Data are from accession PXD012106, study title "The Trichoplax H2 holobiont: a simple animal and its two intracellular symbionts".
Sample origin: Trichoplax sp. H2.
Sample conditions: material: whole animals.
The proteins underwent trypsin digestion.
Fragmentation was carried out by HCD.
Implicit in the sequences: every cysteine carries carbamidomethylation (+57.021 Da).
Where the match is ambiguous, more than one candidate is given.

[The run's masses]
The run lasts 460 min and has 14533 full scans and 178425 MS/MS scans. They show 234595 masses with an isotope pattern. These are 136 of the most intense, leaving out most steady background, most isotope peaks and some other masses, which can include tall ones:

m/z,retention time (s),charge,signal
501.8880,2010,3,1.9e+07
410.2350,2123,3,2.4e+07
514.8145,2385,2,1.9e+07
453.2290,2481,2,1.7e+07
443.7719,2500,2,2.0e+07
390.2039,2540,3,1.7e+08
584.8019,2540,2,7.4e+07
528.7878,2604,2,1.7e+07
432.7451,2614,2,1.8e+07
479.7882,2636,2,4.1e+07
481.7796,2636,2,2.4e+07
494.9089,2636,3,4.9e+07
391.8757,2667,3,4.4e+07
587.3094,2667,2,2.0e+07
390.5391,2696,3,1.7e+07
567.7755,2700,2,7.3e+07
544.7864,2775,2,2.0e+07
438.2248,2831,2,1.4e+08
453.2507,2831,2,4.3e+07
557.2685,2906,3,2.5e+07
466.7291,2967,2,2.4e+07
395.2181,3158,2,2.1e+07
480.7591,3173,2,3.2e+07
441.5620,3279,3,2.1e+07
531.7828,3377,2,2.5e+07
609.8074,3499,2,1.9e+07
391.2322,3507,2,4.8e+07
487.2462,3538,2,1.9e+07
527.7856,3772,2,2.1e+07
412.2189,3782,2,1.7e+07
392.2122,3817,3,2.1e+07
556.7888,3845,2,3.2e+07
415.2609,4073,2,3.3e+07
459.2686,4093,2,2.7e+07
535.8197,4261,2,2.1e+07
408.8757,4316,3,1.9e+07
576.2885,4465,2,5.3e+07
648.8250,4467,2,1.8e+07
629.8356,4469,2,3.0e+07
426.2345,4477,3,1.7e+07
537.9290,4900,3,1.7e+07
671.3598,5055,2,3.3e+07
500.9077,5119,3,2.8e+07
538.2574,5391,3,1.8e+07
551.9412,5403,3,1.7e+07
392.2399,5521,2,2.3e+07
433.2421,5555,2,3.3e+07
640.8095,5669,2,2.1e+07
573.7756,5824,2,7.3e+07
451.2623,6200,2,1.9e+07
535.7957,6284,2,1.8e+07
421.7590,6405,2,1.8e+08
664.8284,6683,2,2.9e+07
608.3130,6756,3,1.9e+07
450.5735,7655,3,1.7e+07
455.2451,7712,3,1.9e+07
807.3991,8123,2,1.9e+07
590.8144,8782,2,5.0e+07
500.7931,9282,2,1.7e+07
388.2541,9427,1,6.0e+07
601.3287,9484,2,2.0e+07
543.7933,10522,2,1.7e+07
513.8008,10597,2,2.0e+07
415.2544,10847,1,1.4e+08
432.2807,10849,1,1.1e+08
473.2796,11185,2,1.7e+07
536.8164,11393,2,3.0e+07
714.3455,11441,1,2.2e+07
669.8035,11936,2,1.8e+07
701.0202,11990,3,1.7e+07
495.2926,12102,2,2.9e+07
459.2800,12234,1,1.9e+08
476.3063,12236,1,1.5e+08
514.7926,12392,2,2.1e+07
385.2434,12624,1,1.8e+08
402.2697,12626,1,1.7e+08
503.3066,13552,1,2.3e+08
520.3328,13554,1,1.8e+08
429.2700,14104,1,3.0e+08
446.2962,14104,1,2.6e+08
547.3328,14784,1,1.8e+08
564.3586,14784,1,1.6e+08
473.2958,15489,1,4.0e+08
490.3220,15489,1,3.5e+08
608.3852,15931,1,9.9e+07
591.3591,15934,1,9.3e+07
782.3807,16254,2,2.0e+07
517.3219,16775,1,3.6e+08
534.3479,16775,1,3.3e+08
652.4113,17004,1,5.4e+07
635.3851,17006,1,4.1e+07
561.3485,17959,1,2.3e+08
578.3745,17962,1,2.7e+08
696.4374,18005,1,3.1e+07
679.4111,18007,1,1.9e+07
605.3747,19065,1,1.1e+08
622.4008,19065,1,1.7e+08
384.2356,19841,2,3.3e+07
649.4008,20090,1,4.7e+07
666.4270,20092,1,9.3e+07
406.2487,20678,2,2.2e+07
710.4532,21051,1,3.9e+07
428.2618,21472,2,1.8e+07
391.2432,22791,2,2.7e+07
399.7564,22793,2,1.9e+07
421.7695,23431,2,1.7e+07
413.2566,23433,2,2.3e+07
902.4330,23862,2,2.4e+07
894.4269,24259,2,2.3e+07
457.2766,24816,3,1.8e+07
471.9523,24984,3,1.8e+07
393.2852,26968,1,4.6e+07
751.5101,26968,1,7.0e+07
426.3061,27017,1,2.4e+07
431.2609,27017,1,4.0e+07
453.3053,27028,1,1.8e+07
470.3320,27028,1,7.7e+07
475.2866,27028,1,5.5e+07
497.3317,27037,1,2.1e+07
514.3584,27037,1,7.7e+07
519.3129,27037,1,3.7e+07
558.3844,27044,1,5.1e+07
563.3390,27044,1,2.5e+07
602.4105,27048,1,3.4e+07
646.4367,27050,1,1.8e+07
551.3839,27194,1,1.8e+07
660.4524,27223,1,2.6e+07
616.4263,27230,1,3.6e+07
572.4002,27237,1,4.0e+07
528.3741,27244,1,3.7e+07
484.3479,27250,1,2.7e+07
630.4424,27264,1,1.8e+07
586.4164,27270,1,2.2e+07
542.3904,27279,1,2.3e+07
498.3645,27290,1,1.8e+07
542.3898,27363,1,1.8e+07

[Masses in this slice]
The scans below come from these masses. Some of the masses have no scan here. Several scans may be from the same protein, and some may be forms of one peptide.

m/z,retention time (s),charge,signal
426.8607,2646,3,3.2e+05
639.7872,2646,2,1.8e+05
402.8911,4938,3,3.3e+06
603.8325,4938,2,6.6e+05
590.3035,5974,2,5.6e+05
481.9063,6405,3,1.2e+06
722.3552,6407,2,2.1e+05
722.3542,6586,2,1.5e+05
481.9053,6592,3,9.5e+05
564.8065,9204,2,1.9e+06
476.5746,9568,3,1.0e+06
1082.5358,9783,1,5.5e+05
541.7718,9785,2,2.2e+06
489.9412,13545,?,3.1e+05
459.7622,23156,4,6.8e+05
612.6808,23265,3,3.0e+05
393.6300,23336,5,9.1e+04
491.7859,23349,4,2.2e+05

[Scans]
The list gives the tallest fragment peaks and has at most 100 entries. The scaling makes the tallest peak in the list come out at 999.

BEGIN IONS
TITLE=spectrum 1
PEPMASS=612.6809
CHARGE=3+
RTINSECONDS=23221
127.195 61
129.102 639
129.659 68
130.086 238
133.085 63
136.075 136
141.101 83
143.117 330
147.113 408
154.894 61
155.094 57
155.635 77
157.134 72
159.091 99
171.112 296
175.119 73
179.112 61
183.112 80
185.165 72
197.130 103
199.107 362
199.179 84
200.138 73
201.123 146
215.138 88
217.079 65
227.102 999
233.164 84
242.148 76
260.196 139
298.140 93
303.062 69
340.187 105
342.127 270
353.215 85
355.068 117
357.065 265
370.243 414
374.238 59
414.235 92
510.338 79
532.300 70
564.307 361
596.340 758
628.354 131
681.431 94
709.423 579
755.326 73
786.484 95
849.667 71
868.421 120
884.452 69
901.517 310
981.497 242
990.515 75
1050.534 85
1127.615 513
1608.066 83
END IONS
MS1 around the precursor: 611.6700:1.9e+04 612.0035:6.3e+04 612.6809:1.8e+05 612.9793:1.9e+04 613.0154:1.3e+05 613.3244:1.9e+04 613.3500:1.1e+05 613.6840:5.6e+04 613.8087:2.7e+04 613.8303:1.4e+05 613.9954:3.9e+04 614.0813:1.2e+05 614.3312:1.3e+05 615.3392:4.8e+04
Potential peptides: {"KGLAPEIPEDLYHLIK": "99%"}
From: Small ribosomal subunit protein uS15 (TRIADDRAFT_36727, B3SBL0, Trichoplax adhaerens)
Peak identities: 147.113 is y1, 260.196 is y2, 510.338 is y4, 786.484 is y6, 901.517 is y7, 1127.615 is y9, 564.307 is y9(2+), 370.243 is b4, 596.340 is b6, 709.423 is b7, 1050.534 is b10, 129.102 is y1-18, 130.086 is y1-17, 141.101 is b3-18(2+), 353.215 is b4-17, 681.431 is a7, 143.117 is internal GL-28, 171.112 is internal GL, 199.107 is internal PE-28, 227.102 is internal PE, 242.148 is internal GLA, 298.140 is internal APE, 340.187 is internal PEI, 342.127 is internal PED, 136.075 is Y immonium

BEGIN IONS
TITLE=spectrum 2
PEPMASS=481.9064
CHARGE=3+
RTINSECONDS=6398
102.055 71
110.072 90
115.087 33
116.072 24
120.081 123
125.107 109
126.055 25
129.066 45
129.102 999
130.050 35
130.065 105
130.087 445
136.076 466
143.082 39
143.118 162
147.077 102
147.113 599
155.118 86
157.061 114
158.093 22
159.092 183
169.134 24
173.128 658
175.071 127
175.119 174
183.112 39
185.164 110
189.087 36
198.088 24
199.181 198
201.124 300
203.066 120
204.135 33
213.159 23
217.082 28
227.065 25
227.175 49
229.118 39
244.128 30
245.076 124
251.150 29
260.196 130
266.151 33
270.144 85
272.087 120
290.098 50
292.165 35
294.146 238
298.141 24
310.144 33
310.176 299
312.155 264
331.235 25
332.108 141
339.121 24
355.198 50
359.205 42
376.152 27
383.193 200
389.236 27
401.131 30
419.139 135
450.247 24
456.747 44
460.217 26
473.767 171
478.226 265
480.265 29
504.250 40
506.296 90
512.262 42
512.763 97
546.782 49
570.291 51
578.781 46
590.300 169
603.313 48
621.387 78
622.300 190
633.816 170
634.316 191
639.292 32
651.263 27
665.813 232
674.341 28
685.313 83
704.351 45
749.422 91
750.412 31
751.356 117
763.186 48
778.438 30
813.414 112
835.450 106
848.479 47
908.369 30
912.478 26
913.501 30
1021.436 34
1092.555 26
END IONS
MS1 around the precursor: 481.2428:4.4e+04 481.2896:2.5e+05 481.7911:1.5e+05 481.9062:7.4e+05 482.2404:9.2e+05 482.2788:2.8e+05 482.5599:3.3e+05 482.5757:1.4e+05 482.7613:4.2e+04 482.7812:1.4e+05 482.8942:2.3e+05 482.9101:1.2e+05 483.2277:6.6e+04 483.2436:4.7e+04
Potential peptides: {"LSSDEVKDM[Oxidation]IYK": "99%"}
From: Small ribosomal subunit protein uS15 (TRIADDRAFT_36727, B3SBL0, Trichoplax adhaerens)
Peak identities: 147.113 is y1, 310.176 is y2, 570.291 is y4, 685.313 is y5, 813.414 is y6, 912.478 is y7, 456.747 is y7(2+), 578.781 is y9(2+), 622.300 is y10(2+), 665.813 is y11(2+), 201.124 is b2, 1021.436 is b9, 129.102 is y1-18, 130.087 is y1-17, 292.165 is y2-18, 147.077 is y2-17(2+), 506.296 is y4-64, 749.422 is y6-64, 512.262 is y8-18(2+), 512.763 is y8-17(2+), 1092.555 is y9-64, 546.782 is y9-64(2+), 590.300 is y10-64(2+), 633.816 is y11-64(2+), 183.112 is b2-18, 270.144 is b3-18, 173.128 is a2, 272.087 is internal SSD-18, 290.098 is internal SSD, 332.108 is internal SDE, 376.152 is internal DM[Oxidation]I, 419.139 is internal SSDE, 504.250 is internal KDM[Oxidation]I, 102.055 is E immonium, 136.076 is Y immonium, 634.316 is y11-64(2+) isotope

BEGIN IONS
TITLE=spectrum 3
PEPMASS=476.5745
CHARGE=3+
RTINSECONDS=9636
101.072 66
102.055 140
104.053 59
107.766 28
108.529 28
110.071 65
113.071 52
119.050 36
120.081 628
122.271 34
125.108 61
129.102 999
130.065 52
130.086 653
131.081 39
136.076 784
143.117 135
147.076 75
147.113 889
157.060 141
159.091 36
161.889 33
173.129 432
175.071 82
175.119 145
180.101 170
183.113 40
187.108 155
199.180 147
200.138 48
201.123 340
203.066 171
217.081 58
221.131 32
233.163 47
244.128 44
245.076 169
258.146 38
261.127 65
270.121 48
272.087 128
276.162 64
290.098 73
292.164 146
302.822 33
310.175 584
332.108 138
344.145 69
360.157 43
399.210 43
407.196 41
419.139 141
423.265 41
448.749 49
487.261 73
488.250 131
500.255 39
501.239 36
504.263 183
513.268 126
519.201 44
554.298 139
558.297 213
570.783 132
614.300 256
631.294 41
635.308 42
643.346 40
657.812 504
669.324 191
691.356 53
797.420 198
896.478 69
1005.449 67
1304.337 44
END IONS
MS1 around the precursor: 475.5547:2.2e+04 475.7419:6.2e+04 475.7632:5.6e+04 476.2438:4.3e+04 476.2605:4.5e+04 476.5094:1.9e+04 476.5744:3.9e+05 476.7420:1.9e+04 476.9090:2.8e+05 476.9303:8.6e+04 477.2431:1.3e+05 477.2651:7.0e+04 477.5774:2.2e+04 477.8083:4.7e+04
Compared with scan 2, this peptide measures about 16.00 Da lighter. Recurring here: scan 2's b2, y1 and y2. Moved by the same mass: scan 2's b9 to 1005.449, y4 to 554.298, y5 to 669.324, y6 to 797.420, y7 to 896.478.
Potential peptides: {"LSSDEVKDMIYK": "99%"}
From: Small ribosomal subunit protein uS15 (TRIADDRAFT_36727, B3SBL0, Trichoplax adhaerens)
Peak identities: 147.113 is y1, 310.175 is y2, 423.265 is y3, 554.298 is y4, 669.324 is y5, 797.420 is y6, 399.210 is y6(2+), 896.478 is y7, 448.749 is y7(2+), 513.268 is y8(2+), 570.783 is y9(2+), 614.300 is y10(2+), 657.812 is y11(2+), 201.123 is b2, 631.294 is b6, 1005.449 is b9, 129.102 is y1-18, 130.086 is y1-17, 292.164 is y2-18, 147.076 is y2-17(2+), 504.263 is y8-18(2+), 183.113 is b2-18, 173.129 is a2, 157.060 is internal SS-18, 175.071 is internal SS, 203.066 is internal SD, 217.081 is internal DE-28, 244.128 is internal KD, 245.076 is internal DE, 272.087 is internal SSD-18, 290.098 is internal SSD, 332.108 is internal SDE, 344.145 is internal DEV, 360.157 is internal DMI, 419.139 is internal SSDE, 488.250 is internal KDMI, 102.055 is E immonium, 104.053 is M immonium, 136.076 is Y immonium

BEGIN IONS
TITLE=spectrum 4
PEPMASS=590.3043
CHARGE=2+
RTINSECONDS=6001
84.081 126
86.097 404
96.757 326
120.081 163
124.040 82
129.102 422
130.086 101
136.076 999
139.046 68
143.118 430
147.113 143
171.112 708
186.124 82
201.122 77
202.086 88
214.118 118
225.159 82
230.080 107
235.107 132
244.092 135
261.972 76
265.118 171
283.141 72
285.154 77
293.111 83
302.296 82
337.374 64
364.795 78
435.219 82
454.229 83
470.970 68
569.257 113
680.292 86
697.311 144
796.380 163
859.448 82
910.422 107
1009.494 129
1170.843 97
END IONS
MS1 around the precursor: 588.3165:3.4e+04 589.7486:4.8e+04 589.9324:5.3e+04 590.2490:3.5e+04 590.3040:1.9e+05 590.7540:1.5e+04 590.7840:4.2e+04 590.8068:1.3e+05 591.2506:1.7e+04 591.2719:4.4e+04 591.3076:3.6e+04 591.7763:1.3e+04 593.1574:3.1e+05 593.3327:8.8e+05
Potential peptides: {"VAVNVQDYSGK": "99%"}
From: DUF2278 family protein (TRIADDRAFT_52868, B3RMN7, Trichoplax adhaerens)
Peak identities: 147.113 is y1, 454.229 is y4, 569.257 is y5, 697.311 is y6, 796.380 is y7, 910.422 is y8, 1009.494 is y9, 171.112 is b2, 129.102 is y1-18, 130.086 is y1-17, 186.124 is y2-18, 680.292 is y6-17, 143.118 is a2, 214.118 is internal VN, 244.092 is internal QD, 285.154 is internal AVN, 84.081 is K-17 immonium, 136.076 is Y immonium

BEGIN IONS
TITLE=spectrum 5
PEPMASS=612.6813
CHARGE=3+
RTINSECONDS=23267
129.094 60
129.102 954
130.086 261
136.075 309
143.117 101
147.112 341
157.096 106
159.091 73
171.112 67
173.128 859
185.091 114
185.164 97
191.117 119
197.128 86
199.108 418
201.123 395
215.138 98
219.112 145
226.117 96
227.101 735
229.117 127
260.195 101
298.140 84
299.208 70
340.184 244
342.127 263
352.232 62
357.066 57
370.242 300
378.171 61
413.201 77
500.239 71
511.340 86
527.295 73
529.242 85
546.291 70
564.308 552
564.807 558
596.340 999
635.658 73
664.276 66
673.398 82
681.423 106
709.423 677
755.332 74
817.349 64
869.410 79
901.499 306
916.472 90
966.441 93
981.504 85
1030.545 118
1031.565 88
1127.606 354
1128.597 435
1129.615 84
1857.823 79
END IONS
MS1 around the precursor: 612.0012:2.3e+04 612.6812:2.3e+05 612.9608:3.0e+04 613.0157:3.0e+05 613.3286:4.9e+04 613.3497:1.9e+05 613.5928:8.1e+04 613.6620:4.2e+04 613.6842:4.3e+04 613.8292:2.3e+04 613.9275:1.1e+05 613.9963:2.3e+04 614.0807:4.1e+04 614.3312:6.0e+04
Same precursor as scan 1. The peaks in common include scan 1's b4, b6, b7, y1, y2, y7, y9 and y9(2+).
Potential peptides: {"KGLAPEIPEDLYHLIK": "99%"}
From: Small ribosomal subunit protein uS15 (TRIADDRAFT_36727, B3SBL0, Trichoplax adhaerens)
Peak identities: 147.112 is y1, 260.195 is y2, 673.398 is y5, 901.499 is y7, 1030.545 is y8, 1127.606 is y9, 564.308 is y9(2+), 299.208 is b3, 370.242 is b4, 596.340 is b6, 709.423 is b7, 129.102 is y1-18, 130.086 is y1-17, 352.232 is b4-18, 681.423 is a7, 298.140 is internal APE, 340.184 is internal PEI, 342.127 is internal PED, 527.295 is internal LYHL, 755.332 is internal PEDLYH, 136.075 is Y immonium, 564.807 is y9(2+) isotope

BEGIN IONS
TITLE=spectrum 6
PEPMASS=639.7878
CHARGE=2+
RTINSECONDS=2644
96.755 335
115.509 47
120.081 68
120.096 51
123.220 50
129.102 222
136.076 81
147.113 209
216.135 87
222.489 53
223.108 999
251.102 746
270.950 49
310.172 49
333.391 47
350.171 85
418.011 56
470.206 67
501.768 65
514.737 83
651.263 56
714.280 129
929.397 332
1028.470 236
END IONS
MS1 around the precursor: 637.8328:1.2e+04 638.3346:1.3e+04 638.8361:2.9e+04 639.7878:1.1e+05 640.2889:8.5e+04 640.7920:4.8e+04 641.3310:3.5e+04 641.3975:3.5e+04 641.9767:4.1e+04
Potential peptides: {"SYVSKEDCYK": "99%"}
From: DUF2278 family protein (TRIADDRAFT_52868, B3RMN7, Trichoplax adhaerens)
Peak identities: 147.113 is y1, 310.172 is y2, 470.206 is y3, 714.280 is y5, 929.397 is y7, 1028.470 is y8, 514.737 is y8(2+), 251.102 is b2, 350.171 is b3, 129.102 is y1-18, 223.108 is a2, 216.135 is internal SK, 136.076 is Y immonium

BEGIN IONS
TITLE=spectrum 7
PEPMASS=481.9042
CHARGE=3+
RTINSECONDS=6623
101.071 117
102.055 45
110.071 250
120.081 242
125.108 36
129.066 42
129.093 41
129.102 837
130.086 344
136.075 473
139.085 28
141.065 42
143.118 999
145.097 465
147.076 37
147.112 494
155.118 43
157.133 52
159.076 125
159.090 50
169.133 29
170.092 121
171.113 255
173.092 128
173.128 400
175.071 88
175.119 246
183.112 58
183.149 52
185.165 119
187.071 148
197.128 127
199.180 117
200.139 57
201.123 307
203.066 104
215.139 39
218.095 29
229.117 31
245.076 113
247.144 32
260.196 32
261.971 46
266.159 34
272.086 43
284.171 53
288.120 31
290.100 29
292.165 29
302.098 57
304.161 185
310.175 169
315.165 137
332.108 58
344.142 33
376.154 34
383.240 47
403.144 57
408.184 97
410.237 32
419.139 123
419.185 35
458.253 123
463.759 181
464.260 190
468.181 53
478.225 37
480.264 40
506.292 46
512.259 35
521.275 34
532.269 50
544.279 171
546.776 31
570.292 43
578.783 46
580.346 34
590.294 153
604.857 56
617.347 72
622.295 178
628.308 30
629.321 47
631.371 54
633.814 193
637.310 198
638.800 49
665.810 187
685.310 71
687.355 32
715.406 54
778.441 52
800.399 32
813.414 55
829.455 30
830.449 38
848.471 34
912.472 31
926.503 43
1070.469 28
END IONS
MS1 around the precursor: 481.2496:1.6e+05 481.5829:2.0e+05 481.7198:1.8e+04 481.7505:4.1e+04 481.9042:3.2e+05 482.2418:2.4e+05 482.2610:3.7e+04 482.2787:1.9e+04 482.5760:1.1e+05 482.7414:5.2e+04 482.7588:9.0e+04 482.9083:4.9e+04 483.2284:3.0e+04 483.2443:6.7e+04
Same precursor as scan 2, but 4 min later. The peaks in common include that scan's y2, y4, y5, y6, y7, y9(2+), y10(2+) and y11(2+).
Potential peptides: {"LSSDEVKDM[Oxidation]IYK": "99%"}
From: Small ribosomal subunit protein uS15 (TRIADDRAFT_36727, B3SBL0, Trichoplax adhaerens)
Peak identities: 147.112 is y1, 310.175 is y2, 570.292 is y4, 685.310 is y5, 813.414 is y6, 912.472 is y7, 578.783 is y9(2+), 622.295 is y10(2+), 665.810 is y11(2+), 201.123 is b2, 129.102 is y1-18, 130.086 is y1-17, 292.165 is y2-18, 147.076 is y2-17(2+), 506.292 is y4-64, 512.259 is y8-18(2+), 546.776 is y9-64(2+), 590.294 is y10-64(2+), 633.814 is y11-64(2+), 183.112 is b2-18, 173.128 is a2, 332.108 is internal SDE, 344.142 is internal DEV, 376.154 is internal DM[Oxidation]I, 419.139 is internal SSDE, 102.055 is E immonium, 136.075 is Y immonium

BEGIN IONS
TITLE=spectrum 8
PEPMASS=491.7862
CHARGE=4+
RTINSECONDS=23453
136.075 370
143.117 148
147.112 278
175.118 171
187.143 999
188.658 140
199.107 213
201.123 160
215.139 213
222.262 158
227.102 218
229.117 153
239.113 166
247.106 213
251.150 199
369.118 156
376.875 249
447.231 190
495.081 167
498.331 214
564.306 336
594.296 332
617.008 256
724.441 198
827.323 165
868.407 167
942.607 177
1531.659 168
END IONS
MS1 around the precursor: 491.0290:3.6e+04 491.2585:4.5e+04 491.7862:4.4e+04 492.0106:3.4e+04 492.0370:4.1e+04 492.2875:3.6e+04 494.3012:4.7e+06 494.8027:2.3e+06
Against scan 5, this peptide measures about 128.09 Da heavier. The peaks in common include that scan's y1 and y9(2+). Moved by the same mass: that scan's b4 to 498.331 (b5 here), b6 to 724.441 (b7 here).
Potential peptides: {"KKGLAPEIPEDLYHLIK": "90%"}
From: Small ribosomal subunit protein uS15 (TRIADDRAFT_36727, B3SBL0, Trichoplax adhaerens)
Peak identities: 147.112 is y1, 187.143 is y3(2+), 564.306 is y9(2+), 498.331 is b5, 724.441 is b7, 136.075 is Y immonium

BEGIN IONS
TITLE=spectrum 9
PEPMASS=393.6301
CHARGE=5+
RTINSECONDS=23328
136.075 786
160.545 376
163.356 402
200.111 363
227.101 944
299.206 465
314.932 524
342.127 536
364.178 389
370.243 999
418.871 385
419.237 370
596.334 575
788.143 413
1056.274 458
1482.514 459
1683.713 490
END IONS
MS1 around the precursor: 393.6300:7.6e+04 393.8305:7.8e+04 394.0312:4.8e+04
Compared with scan 5, this peptide measures about 128.09 Da heavier. Recurring here: scan 5's b3, b4 and b6.
Potential peptides: {"KGLAPEIPEDLYHLIKK": "90%"}
From: Small ribosomal subunit protein uS15 (TRIADDRAFT_36727, B3SBL0, Trichoplax adhaerens)
Peak identities: 419.237 is y10(3+), 299.206 is b3, 370.243 is b4, 596.334 is b6, 342.127 is internal PED, 136.075 is Y immonium

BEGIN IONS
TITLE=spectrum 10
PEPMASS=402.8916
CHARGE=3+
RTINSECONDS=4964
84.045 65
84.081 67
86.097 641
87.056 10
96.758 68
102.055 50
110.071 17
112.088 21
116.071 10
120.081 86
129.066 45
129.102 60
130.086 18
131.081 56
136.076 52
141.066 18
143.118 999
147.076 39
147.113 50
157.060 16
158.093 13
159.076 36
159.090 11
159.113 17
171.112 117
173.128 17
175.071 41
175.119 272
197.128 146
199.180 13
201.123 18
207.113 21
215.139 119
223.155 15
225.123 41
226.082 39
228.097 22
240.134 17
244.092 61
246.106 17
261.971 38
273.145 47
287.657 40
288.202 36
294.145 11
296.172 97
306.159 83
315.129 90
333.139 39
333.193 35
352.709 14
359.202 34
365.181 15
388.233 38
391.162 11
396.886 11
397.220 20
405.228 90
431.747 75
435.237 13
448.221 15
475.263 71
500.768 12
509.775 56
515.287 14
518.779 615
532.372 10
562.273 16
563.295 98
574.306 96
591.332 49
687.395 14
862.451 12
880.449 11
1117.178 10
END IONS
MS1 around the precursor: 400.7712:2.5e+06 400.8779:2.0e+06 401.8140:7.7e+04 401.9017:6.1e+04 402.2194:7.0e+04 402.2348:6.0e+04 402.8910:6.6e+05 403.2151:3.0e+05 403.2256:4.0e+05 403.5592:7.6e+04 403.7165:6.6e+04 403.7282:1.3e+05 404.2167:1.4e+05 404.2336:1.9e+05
Potential peptides: {"GISSSALPYRR": "99%"}
From: Small ribosomal subunit protein uS15 (TRIADDRAFT_36727, B3SBL0, Trichoplax adhaerens)
Peak identities: 175.119 is y1, 591.332 is y4, 296.172 is y4(2+), 352.709 is y5(2+), 388.233 is y6(2+), 431.747 is y7(2+), 475.263 is y8(2+), 518.779 is y9(2+), 171.112 is b2, 158.093 is y1-17, 574.306 is y4-17, 287.657 is y4-17(2+), 687.395 is y5-17, 509.775 is y9-18(2+), 240.134 is b3-18, 143.118 is a2, 396.886 is prec-18(3+), 397.220 is prec-17(3+), 131.081 is internal SA-28, 141.066 is internal SA-18, 147.076 is internal SS-28, 157.060 is internal SS-18, 159.076 is internal SA, 173.128 is internal IS-28, 175.071 is internal SS, 201.123 is internal IS, 228.097 is internal SSA-18, 246.106 is internal SSA, 333.139 is internal SSSA, 86.097 is L/I immonium, 112.088 is R-17 immonium, 136.076 is Y immonium

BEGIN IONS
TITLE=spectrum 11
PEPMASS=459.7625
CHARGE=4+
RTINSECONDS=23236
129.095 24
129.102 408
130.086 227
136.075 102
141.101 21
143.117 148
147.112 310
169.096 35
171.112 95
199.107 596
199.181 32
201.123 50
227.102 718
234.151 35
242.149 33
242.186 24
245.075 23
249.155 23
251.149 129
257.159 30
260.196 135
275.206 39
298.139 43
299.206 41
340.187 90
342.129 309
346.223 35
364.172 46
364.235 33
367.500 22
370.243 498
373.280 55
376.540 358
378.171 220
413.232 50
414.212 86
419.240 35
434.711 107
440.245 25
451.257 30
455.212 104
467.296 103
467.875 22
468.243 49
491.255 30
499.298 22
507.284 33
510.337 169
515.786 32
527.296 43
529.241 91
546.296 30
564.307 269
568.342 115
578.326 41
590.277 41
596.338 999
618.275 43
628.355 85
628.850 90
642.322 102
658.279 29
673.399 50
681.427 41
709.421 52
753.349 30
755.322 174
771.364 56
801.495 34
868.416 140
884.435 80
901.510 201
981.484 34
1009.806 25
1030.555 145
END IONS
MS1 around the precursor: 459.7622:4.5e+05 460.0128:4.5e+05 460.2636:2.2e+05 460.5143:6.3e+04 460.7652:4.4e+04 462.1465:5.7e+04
The same neutral mass as scan 1, at another charge and at about the same time. Shared peaks include scan 1's b4, b6, b7, y1, y2, y4, y7 and y9(2+).
Potential peptides: {"KGLAPEIPEDLYHLIK": "99%"}
From: Small ribosomal subunit protein uS15 (TRIADDRAFT_36727, B3SBL0, Trichoplax adhaerens)
Peak identities: 147.112 is y1, 260.196 is y2, 373.280 is y3, 510.337 is y4, 673.399 is y5, 901.510 is y7, 451.257 is y7(2+), 1030.555 is y8, 564.307 is y9(2+), 376.540 is y9(3+), 299.206 is b3, 370.243 is b4, 467.296 is b5, 234.151 is b5(2+), 596.338 is b6, 709.421 is b7, 129.102 is y1-18, 130.086 is y1-17, 242.186 is y2-18, 169.096 is b2-17, 141.101 is b3-18(2+), 578.326 is b6-18, 568.342 is a6, 681.427 is a7, 143.117 is internal GL-28, 171.112 is internal GL, 199.107 is internal PE-28, 227.102 is internal PE, 242.149 is internal GLA, 245.075 is internal ED, 251.149 is internal HL, 298.139 is internal APE, 340.187 is internal PEI, 342.129 is internal PED, 364.235 is internal HLI, 414.212 is internal LYH, 455.212 is internal IPED, 527.296 is internal LYHL, 529.241 is internal DLYH, 618.275 is internal PEDLY, 136.075 is Y immonium

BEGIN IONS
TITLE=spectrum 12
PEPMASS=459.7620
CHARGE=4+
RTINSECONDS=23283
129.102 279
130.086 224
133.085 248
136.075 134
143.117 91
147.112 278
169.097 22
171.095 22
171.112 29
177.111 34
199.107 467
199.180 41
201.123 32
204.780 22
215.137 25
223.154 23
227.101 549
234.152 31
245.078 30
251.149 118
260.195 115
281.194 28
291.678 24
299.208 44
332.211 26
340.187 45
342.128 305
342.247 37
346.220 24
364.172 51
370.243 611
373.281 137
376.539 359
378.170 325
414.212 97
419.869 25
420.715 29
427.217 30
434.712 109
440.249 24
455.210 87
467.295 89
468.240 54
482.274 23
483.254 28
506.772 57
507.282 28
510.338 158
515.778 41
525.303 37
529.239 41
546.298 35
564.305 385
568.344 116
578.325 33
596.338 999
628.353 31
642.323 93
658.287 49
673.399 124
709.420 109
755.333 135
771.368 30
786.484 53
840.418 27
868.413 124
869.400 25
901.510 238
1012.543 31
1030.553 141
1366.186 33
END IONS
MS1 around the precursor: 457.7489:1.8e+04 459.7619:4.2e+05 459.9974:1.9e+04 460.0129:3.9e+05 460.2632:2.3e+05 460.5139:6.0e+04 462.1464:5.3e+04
The same neutral mass as scan 1, at another charge. The peaks in common include scan 1's b6, b7, y1, y2, y4, y6, y7 and y9(2+).
Potential peptides: {"KGLAPEIPEDLYHLIK": "99%"}
From: Small ribosomal subunit protein uS15 (TRIADDRAFT_36727, B3SBL0, Trichoplax adhaerens)
Peak identities: 147.112 is y1, 260.195 is y2, 373.281 is y3, 510.338 is y4, 673.399 is y5, 786.484 is y6, 901.510 is y7, 1030.553 is y8, 515.778 is y8(2+), 564.305 is y9(2+), 376.539 is y9(3+), 299.208 is b3, 370.243 is b4, 467.295 is b5, 234.152 is b5(2+), 596.338 is b6, 709.420 is b7, 129.102 is y1-18, 130.086 is y1-17, 1012.543 is y8-18, 506.772 is y8-18(2+), 169.097 is b2-17, 281.194 is b3-18, 177.111 is b4-17(2+), 578.325 is b6-18, 342.247 is a4, 568.344 is a6, 143.117 is internal GL-28, 171.112 is internal GL, 199.107 is internal PE-28, 223.154 is internal HL-28, 227.101 is internal PE, 245.078 is internal ED, 251.149 is internal HL, 340.187 is internal PEI, 342.128 is internal PED, 414.212 is internal LYH, 455.210 is internal IPED, 529.239 is internal DLYH, 755.333 is internal PEDLYH, 136.075 is Y immonium

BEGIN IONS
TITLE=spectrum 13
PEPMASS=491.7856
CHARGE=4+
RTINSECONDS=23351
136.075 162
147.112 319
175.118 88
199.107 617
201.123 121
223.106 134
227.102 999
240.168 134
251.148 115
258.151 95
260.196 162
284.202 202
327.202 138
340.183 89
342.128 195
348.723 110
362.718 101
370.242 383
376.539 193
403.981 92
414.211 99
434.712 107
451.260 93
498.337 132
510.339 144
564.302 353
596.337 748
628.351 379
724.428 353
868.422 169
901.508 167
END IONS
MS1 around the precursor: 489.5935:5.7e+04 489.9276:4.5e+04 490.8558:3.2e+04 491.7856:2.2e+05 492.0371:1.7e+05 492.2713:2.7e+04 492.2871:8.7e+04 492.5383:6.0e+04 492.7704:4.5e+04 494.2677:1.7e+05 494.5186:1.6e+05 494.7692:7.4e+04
Same precursor as scan 8, but 2 min earlier. The peaks in common include that scan's b5, b7, y1 and y9(2+).
Potential peptides: {"KKGLAPEIPEDLYHLIK": "90%"}
From: Small ribosomal subunit protein uS15 (TRIADDRAFT_36727, B3SBL0, Trichoplax adhaerens)
Peak identities: 147.112 is y1, 260.196 is y2, 510.339 is y4, 901.508 is y7, 451.260 is y7(2+), 564.302 is y9(2+), 376.539 is y9(3+), 498.337 is b5, 724.428 is b7, 362.718 is b7(2+), 240.168 is b2-17, 340.183 is internal PEI, 342.128 is internal PED, 370.242 is internal KGLA, 414.211 is internal LYH, 136.075 is Y immonium

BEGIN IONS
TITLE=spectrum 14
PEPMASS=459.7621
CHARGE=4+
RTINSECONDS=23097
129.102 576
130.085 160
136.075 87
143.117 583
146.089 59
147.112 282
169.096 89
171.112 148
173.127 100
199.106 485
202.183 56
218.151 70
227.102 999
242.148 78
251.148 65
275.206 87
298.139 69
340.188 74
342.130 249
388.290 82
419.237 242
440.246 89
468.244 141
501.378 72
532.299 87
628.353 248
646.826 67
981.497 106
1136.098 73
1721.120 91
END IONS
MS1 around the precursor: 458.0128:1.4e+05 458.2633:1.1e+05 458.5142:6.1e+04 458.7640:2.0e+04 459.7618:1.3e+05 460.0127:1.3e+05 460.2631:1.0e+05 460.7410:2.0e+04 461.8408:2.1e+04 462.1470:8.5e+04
Against scan 9, this peptide measures about 128.09 Da lighter. Shared peaks include that scan's y10(3+). Moved by the same mass: scan 9's b3 to 171.112 (b2 here), b4 to 242.148 (b3 here), b6 to 468.244 (b5 here).
Potential peptides: {"GLAPEIPEDLYHLIKK": "99%"}
From: Small ribosomal subunit protein uS15 (TRIADDRAFT_36727, B3SBL0, Trichoplax adhaerens)
Peak identities: 147.112 is y1, 275.206 is y2, 388.290 is y3, 501.378 is y4, 628.353 is y10(2+), 419.237 is y10(3+), 532.299 is y13(3+), 171.112 is b2, 242.148 is b3, 468.244 is b5, 129.102 is y1-18, 130.085 is y1-17, 143.117 is a2, 440.246 is a5, 169.096 is internal AP, 199.106 is internal PE-28, 227.102 is internal PE, 251.148 is internal HL, 298.139 is internal APE, 340.188 is internal PEI, 342.130 is internal PED, 136.075 is Y immonium

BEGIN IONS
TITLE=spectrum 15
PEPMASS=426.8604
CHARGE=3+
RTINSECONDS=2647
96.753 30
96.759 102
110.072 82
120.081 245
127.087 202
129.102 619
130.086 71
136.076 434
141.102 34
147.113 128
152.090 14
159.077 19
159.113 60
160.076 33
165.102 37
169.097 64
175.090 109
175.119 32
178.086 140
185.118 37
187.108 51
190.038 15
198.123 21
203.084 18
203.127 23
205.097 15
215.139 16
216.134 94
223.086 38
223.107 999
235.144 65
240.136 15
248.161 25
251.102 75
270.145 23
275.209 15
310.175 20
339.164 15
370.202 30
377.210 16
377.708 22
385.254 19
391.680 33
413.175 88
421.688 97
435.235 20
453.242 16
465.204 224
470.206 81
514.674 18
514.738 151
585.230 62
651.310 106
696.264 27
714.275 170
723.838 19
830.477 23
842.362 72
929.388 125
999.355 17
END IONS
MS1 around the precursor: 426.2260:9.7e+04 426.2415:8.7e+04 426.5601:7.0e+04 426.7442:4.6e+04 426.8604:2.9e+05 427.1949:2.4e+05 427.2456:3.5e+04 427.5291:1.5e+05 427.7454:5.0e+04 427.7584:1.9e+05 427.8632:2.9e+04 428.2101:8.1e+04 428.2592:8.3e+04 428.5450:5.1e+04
The same neutral mass as scan 6, in a different charge state and at about the same time. Shared peaks include that scan's b2, y1, y2, y3, y5 and y8(2+).
Potential peptides: {"SYVSKEDCYK": "99%"}
From: DUF2278 family protein (TRIADDRAFT_52868, B3RMN7, Trichoplax adhaerens)
Peak identities: 147.113 is y1, 310.175 is y2, 470.206 is y3, 585.230 is y4, 714.275 is y5, 842.362 is y6, 421.688 is y6(2+), 465.204 is y7(2+), 514.738 is y8(2+), 251.102 is b2, 129.102 is y1-18, 130.086 is y1-17, 696.264 is y5-18, 413.175 is y6-17(2+), 223.107 is a2, 159.113 is internal VS-28, 169.097 is internal VS-18, 187.108 is internal VS, 198.123 is internal SK-18, 216.134 is internal SK, 136.076 is Y immonium

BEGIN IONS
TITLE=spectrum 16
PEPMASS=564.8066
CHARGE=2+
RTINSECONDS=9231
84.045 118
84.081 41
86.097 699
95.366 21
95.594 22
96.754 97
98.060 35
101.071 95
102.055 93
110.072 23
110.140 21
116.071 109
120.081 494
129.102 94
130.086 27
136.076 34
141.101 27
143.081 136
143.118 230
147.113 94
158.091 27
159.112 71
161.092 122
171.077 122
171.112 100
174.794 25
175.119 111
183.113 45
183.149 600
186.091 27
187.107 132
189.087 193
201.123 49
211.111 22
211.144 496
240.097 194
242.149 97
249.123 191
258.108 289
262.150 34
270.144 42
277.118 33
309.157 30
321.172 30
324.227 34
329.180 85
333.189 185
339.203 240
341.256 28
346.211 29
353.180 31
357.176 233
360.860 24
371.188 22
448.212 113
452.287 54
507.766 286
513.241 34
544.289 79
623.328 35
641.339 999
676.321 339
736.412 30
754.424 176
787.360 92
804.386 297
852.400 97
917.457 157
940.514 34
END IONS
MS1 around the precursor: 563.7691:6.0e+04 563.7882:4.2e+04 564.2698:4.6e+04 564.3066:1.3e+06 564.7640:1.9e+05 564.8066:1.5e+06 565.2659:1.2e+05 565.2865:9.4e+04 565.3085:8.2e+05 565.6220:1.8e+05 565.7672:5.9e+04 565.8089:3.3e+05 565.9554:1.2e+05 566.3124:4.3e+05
Potential peptides: {"STSVLPPNWK": "99%"}
From: Small ribosomal subunit protein uS15 (TRIADDRAFT_36727, B3SBL0, Trichoplax adhaerens)
Peak identities: 147.113 is y1, 333.189 is y2, 544.289 is y4, 641.339 is y5, 321.172 is y5(2+), 754.424 is y6, 940.514 is y8, 189.087 is b2, 129.102 is y1-18, 130.086 is y1-17, 171.077 is b2-18, 258.108 is b3-18, 357.176 is b4-18, 161.092 is a2, 309.157 is internal PPN, 84.081 is K-17 immonium, 86.097 is L/I immonium

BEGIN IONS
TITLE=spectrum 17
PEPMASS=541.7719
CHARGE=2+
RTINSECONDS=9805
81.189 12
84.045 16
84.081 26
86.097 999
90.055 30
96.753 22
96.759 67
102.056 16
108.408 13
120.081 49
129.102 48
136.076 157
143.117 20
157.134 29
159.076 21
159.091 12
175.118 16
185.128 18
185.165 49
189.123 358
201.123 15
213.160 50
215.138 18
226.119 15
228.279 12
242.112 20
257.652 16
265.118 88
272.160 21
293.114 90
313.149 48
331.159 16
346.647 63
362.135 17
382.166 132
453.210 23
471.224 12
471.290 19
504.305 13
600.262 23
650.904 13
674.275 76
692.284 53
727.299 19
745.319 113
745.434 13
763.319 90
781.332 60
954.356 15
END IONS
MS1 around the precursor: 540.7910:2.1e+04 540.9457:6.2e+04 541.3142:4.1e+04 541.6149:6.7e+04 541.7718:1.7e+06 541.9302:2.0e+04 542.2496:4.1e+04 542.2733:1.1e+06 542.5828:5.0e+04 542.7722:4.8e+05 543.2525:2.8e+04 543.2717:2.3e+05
Potential peptides: {"YESATASALVA": "90%"}
From: Small ribosomal subunit protein uS15 (TRIADDRAFT_36727, B3SBL0, Trichoplax adhaerens)
Peak identities: 90.055 is y1, 189.123 is y2, 293.114 is b2, 781.332 is b8, 362.135 is b3-18, 692.284 is b7-18, 763.319 is b8-18, 265.118 is a2, 157.134 is internal AL-28, 159.076 is internal SA, 185.128 is internal AL, 185.165 is internal LV-28, 213.160 is internal LV, 272.160 is internal SAL, 331.159 is internal SATA, 84.045 is E-18 immonium, 86.097 is L/I immonium, 102.056 is E immonium, 136.076 is Y immonium

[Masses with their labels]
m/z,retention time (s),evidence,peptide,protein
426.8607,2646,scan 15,SYVSKEDCYK,DUF2278 family protein (B3RMN7)
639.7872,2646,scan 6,SYVSKEDCYK,DUF2278 family protein (B3RMN7)
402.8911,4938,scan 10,GISSSALPYRR,Small ribosomal subunit protein uS15 (B3SBL0)
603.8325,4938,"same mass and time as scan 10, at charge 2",GISSSALPYRR,Small ribosomal subunit protein uS15 (B3SBL0)
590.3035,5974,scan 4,VAVNVQDYSGK,DUF2278 family protein (B3RMN7)
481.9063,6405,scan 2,LSSDEVKDM[Oxidation]IYK,Small ribosomal subunit protein uS15 (B3SBL0)
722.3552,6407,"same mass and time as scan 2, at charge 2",LSSDEVKDM[Oxidation]IYK,Small ribosomal subunit protein uS15 (B3SBL0)
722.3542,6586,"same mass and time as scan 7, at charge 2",LSSDEVKDM[Oxidation]IYK,Small ribosomal subunit protein uS15 (B3SBL0)
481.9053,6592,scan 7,LSSDEVKDM[Oxidation]IYK,Small ribosomal subunit protein uS15 (B3SBL0)
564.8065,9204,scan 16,STSVLPPNWK,Small ribosomal subunit protein uS15 (B3SBL0)
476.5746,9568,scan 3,LSSDEVKDMIYK,Small ribosomal subunit protein uS15 (B3SBL0)
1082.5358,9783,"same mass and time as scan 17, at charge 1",YESATASALVA,Small ribosomal subunit protein uS15 (B3SBL0)
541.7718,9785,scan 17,YESATASALVA,Small ribosomal subunit protein uS15 (B3SBL0)
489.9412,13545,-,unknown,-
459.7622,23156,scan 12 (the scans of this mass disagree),KGLAPEIPEDLYHLIK,Small ribosomal subunit protein uS15 (B3SBL0)
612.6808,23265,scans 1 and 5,KGLAPEIPEDLYHLIK,Small ribosomal subunit protein uS15 (B3SBL0)
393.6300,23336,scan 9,KGLAPEIPEDLYHLIKK,Small ribosomal subunit protein uS15 (B3SBL0)
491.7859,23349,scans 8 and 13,KKGLAPEIPEDLYHLIK,Small ribosomal subunit protein uS15 (B3SBL0)

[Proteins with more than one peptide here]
- Scans 1, 2, 3, 5, 7, 8, 9, 10, 11, 12, 13, 14, 16 and 17: 8 peptides of Small ribosomal subunit protein uS15 (TRIADDRAFT_36727, B3SBL0, Trichoplax adhaerens). These scans cover residues 10-20, 28-39, 77-94 and 131-151 of its 151 residues.
- Scans 4, 6 and 15: 2 peptides of DUF2278 family protein (TRIADDRAFT_52868, B3RMN7, Trichoplax adhaerens). These scans cover residues 45-65 of its 206 residues.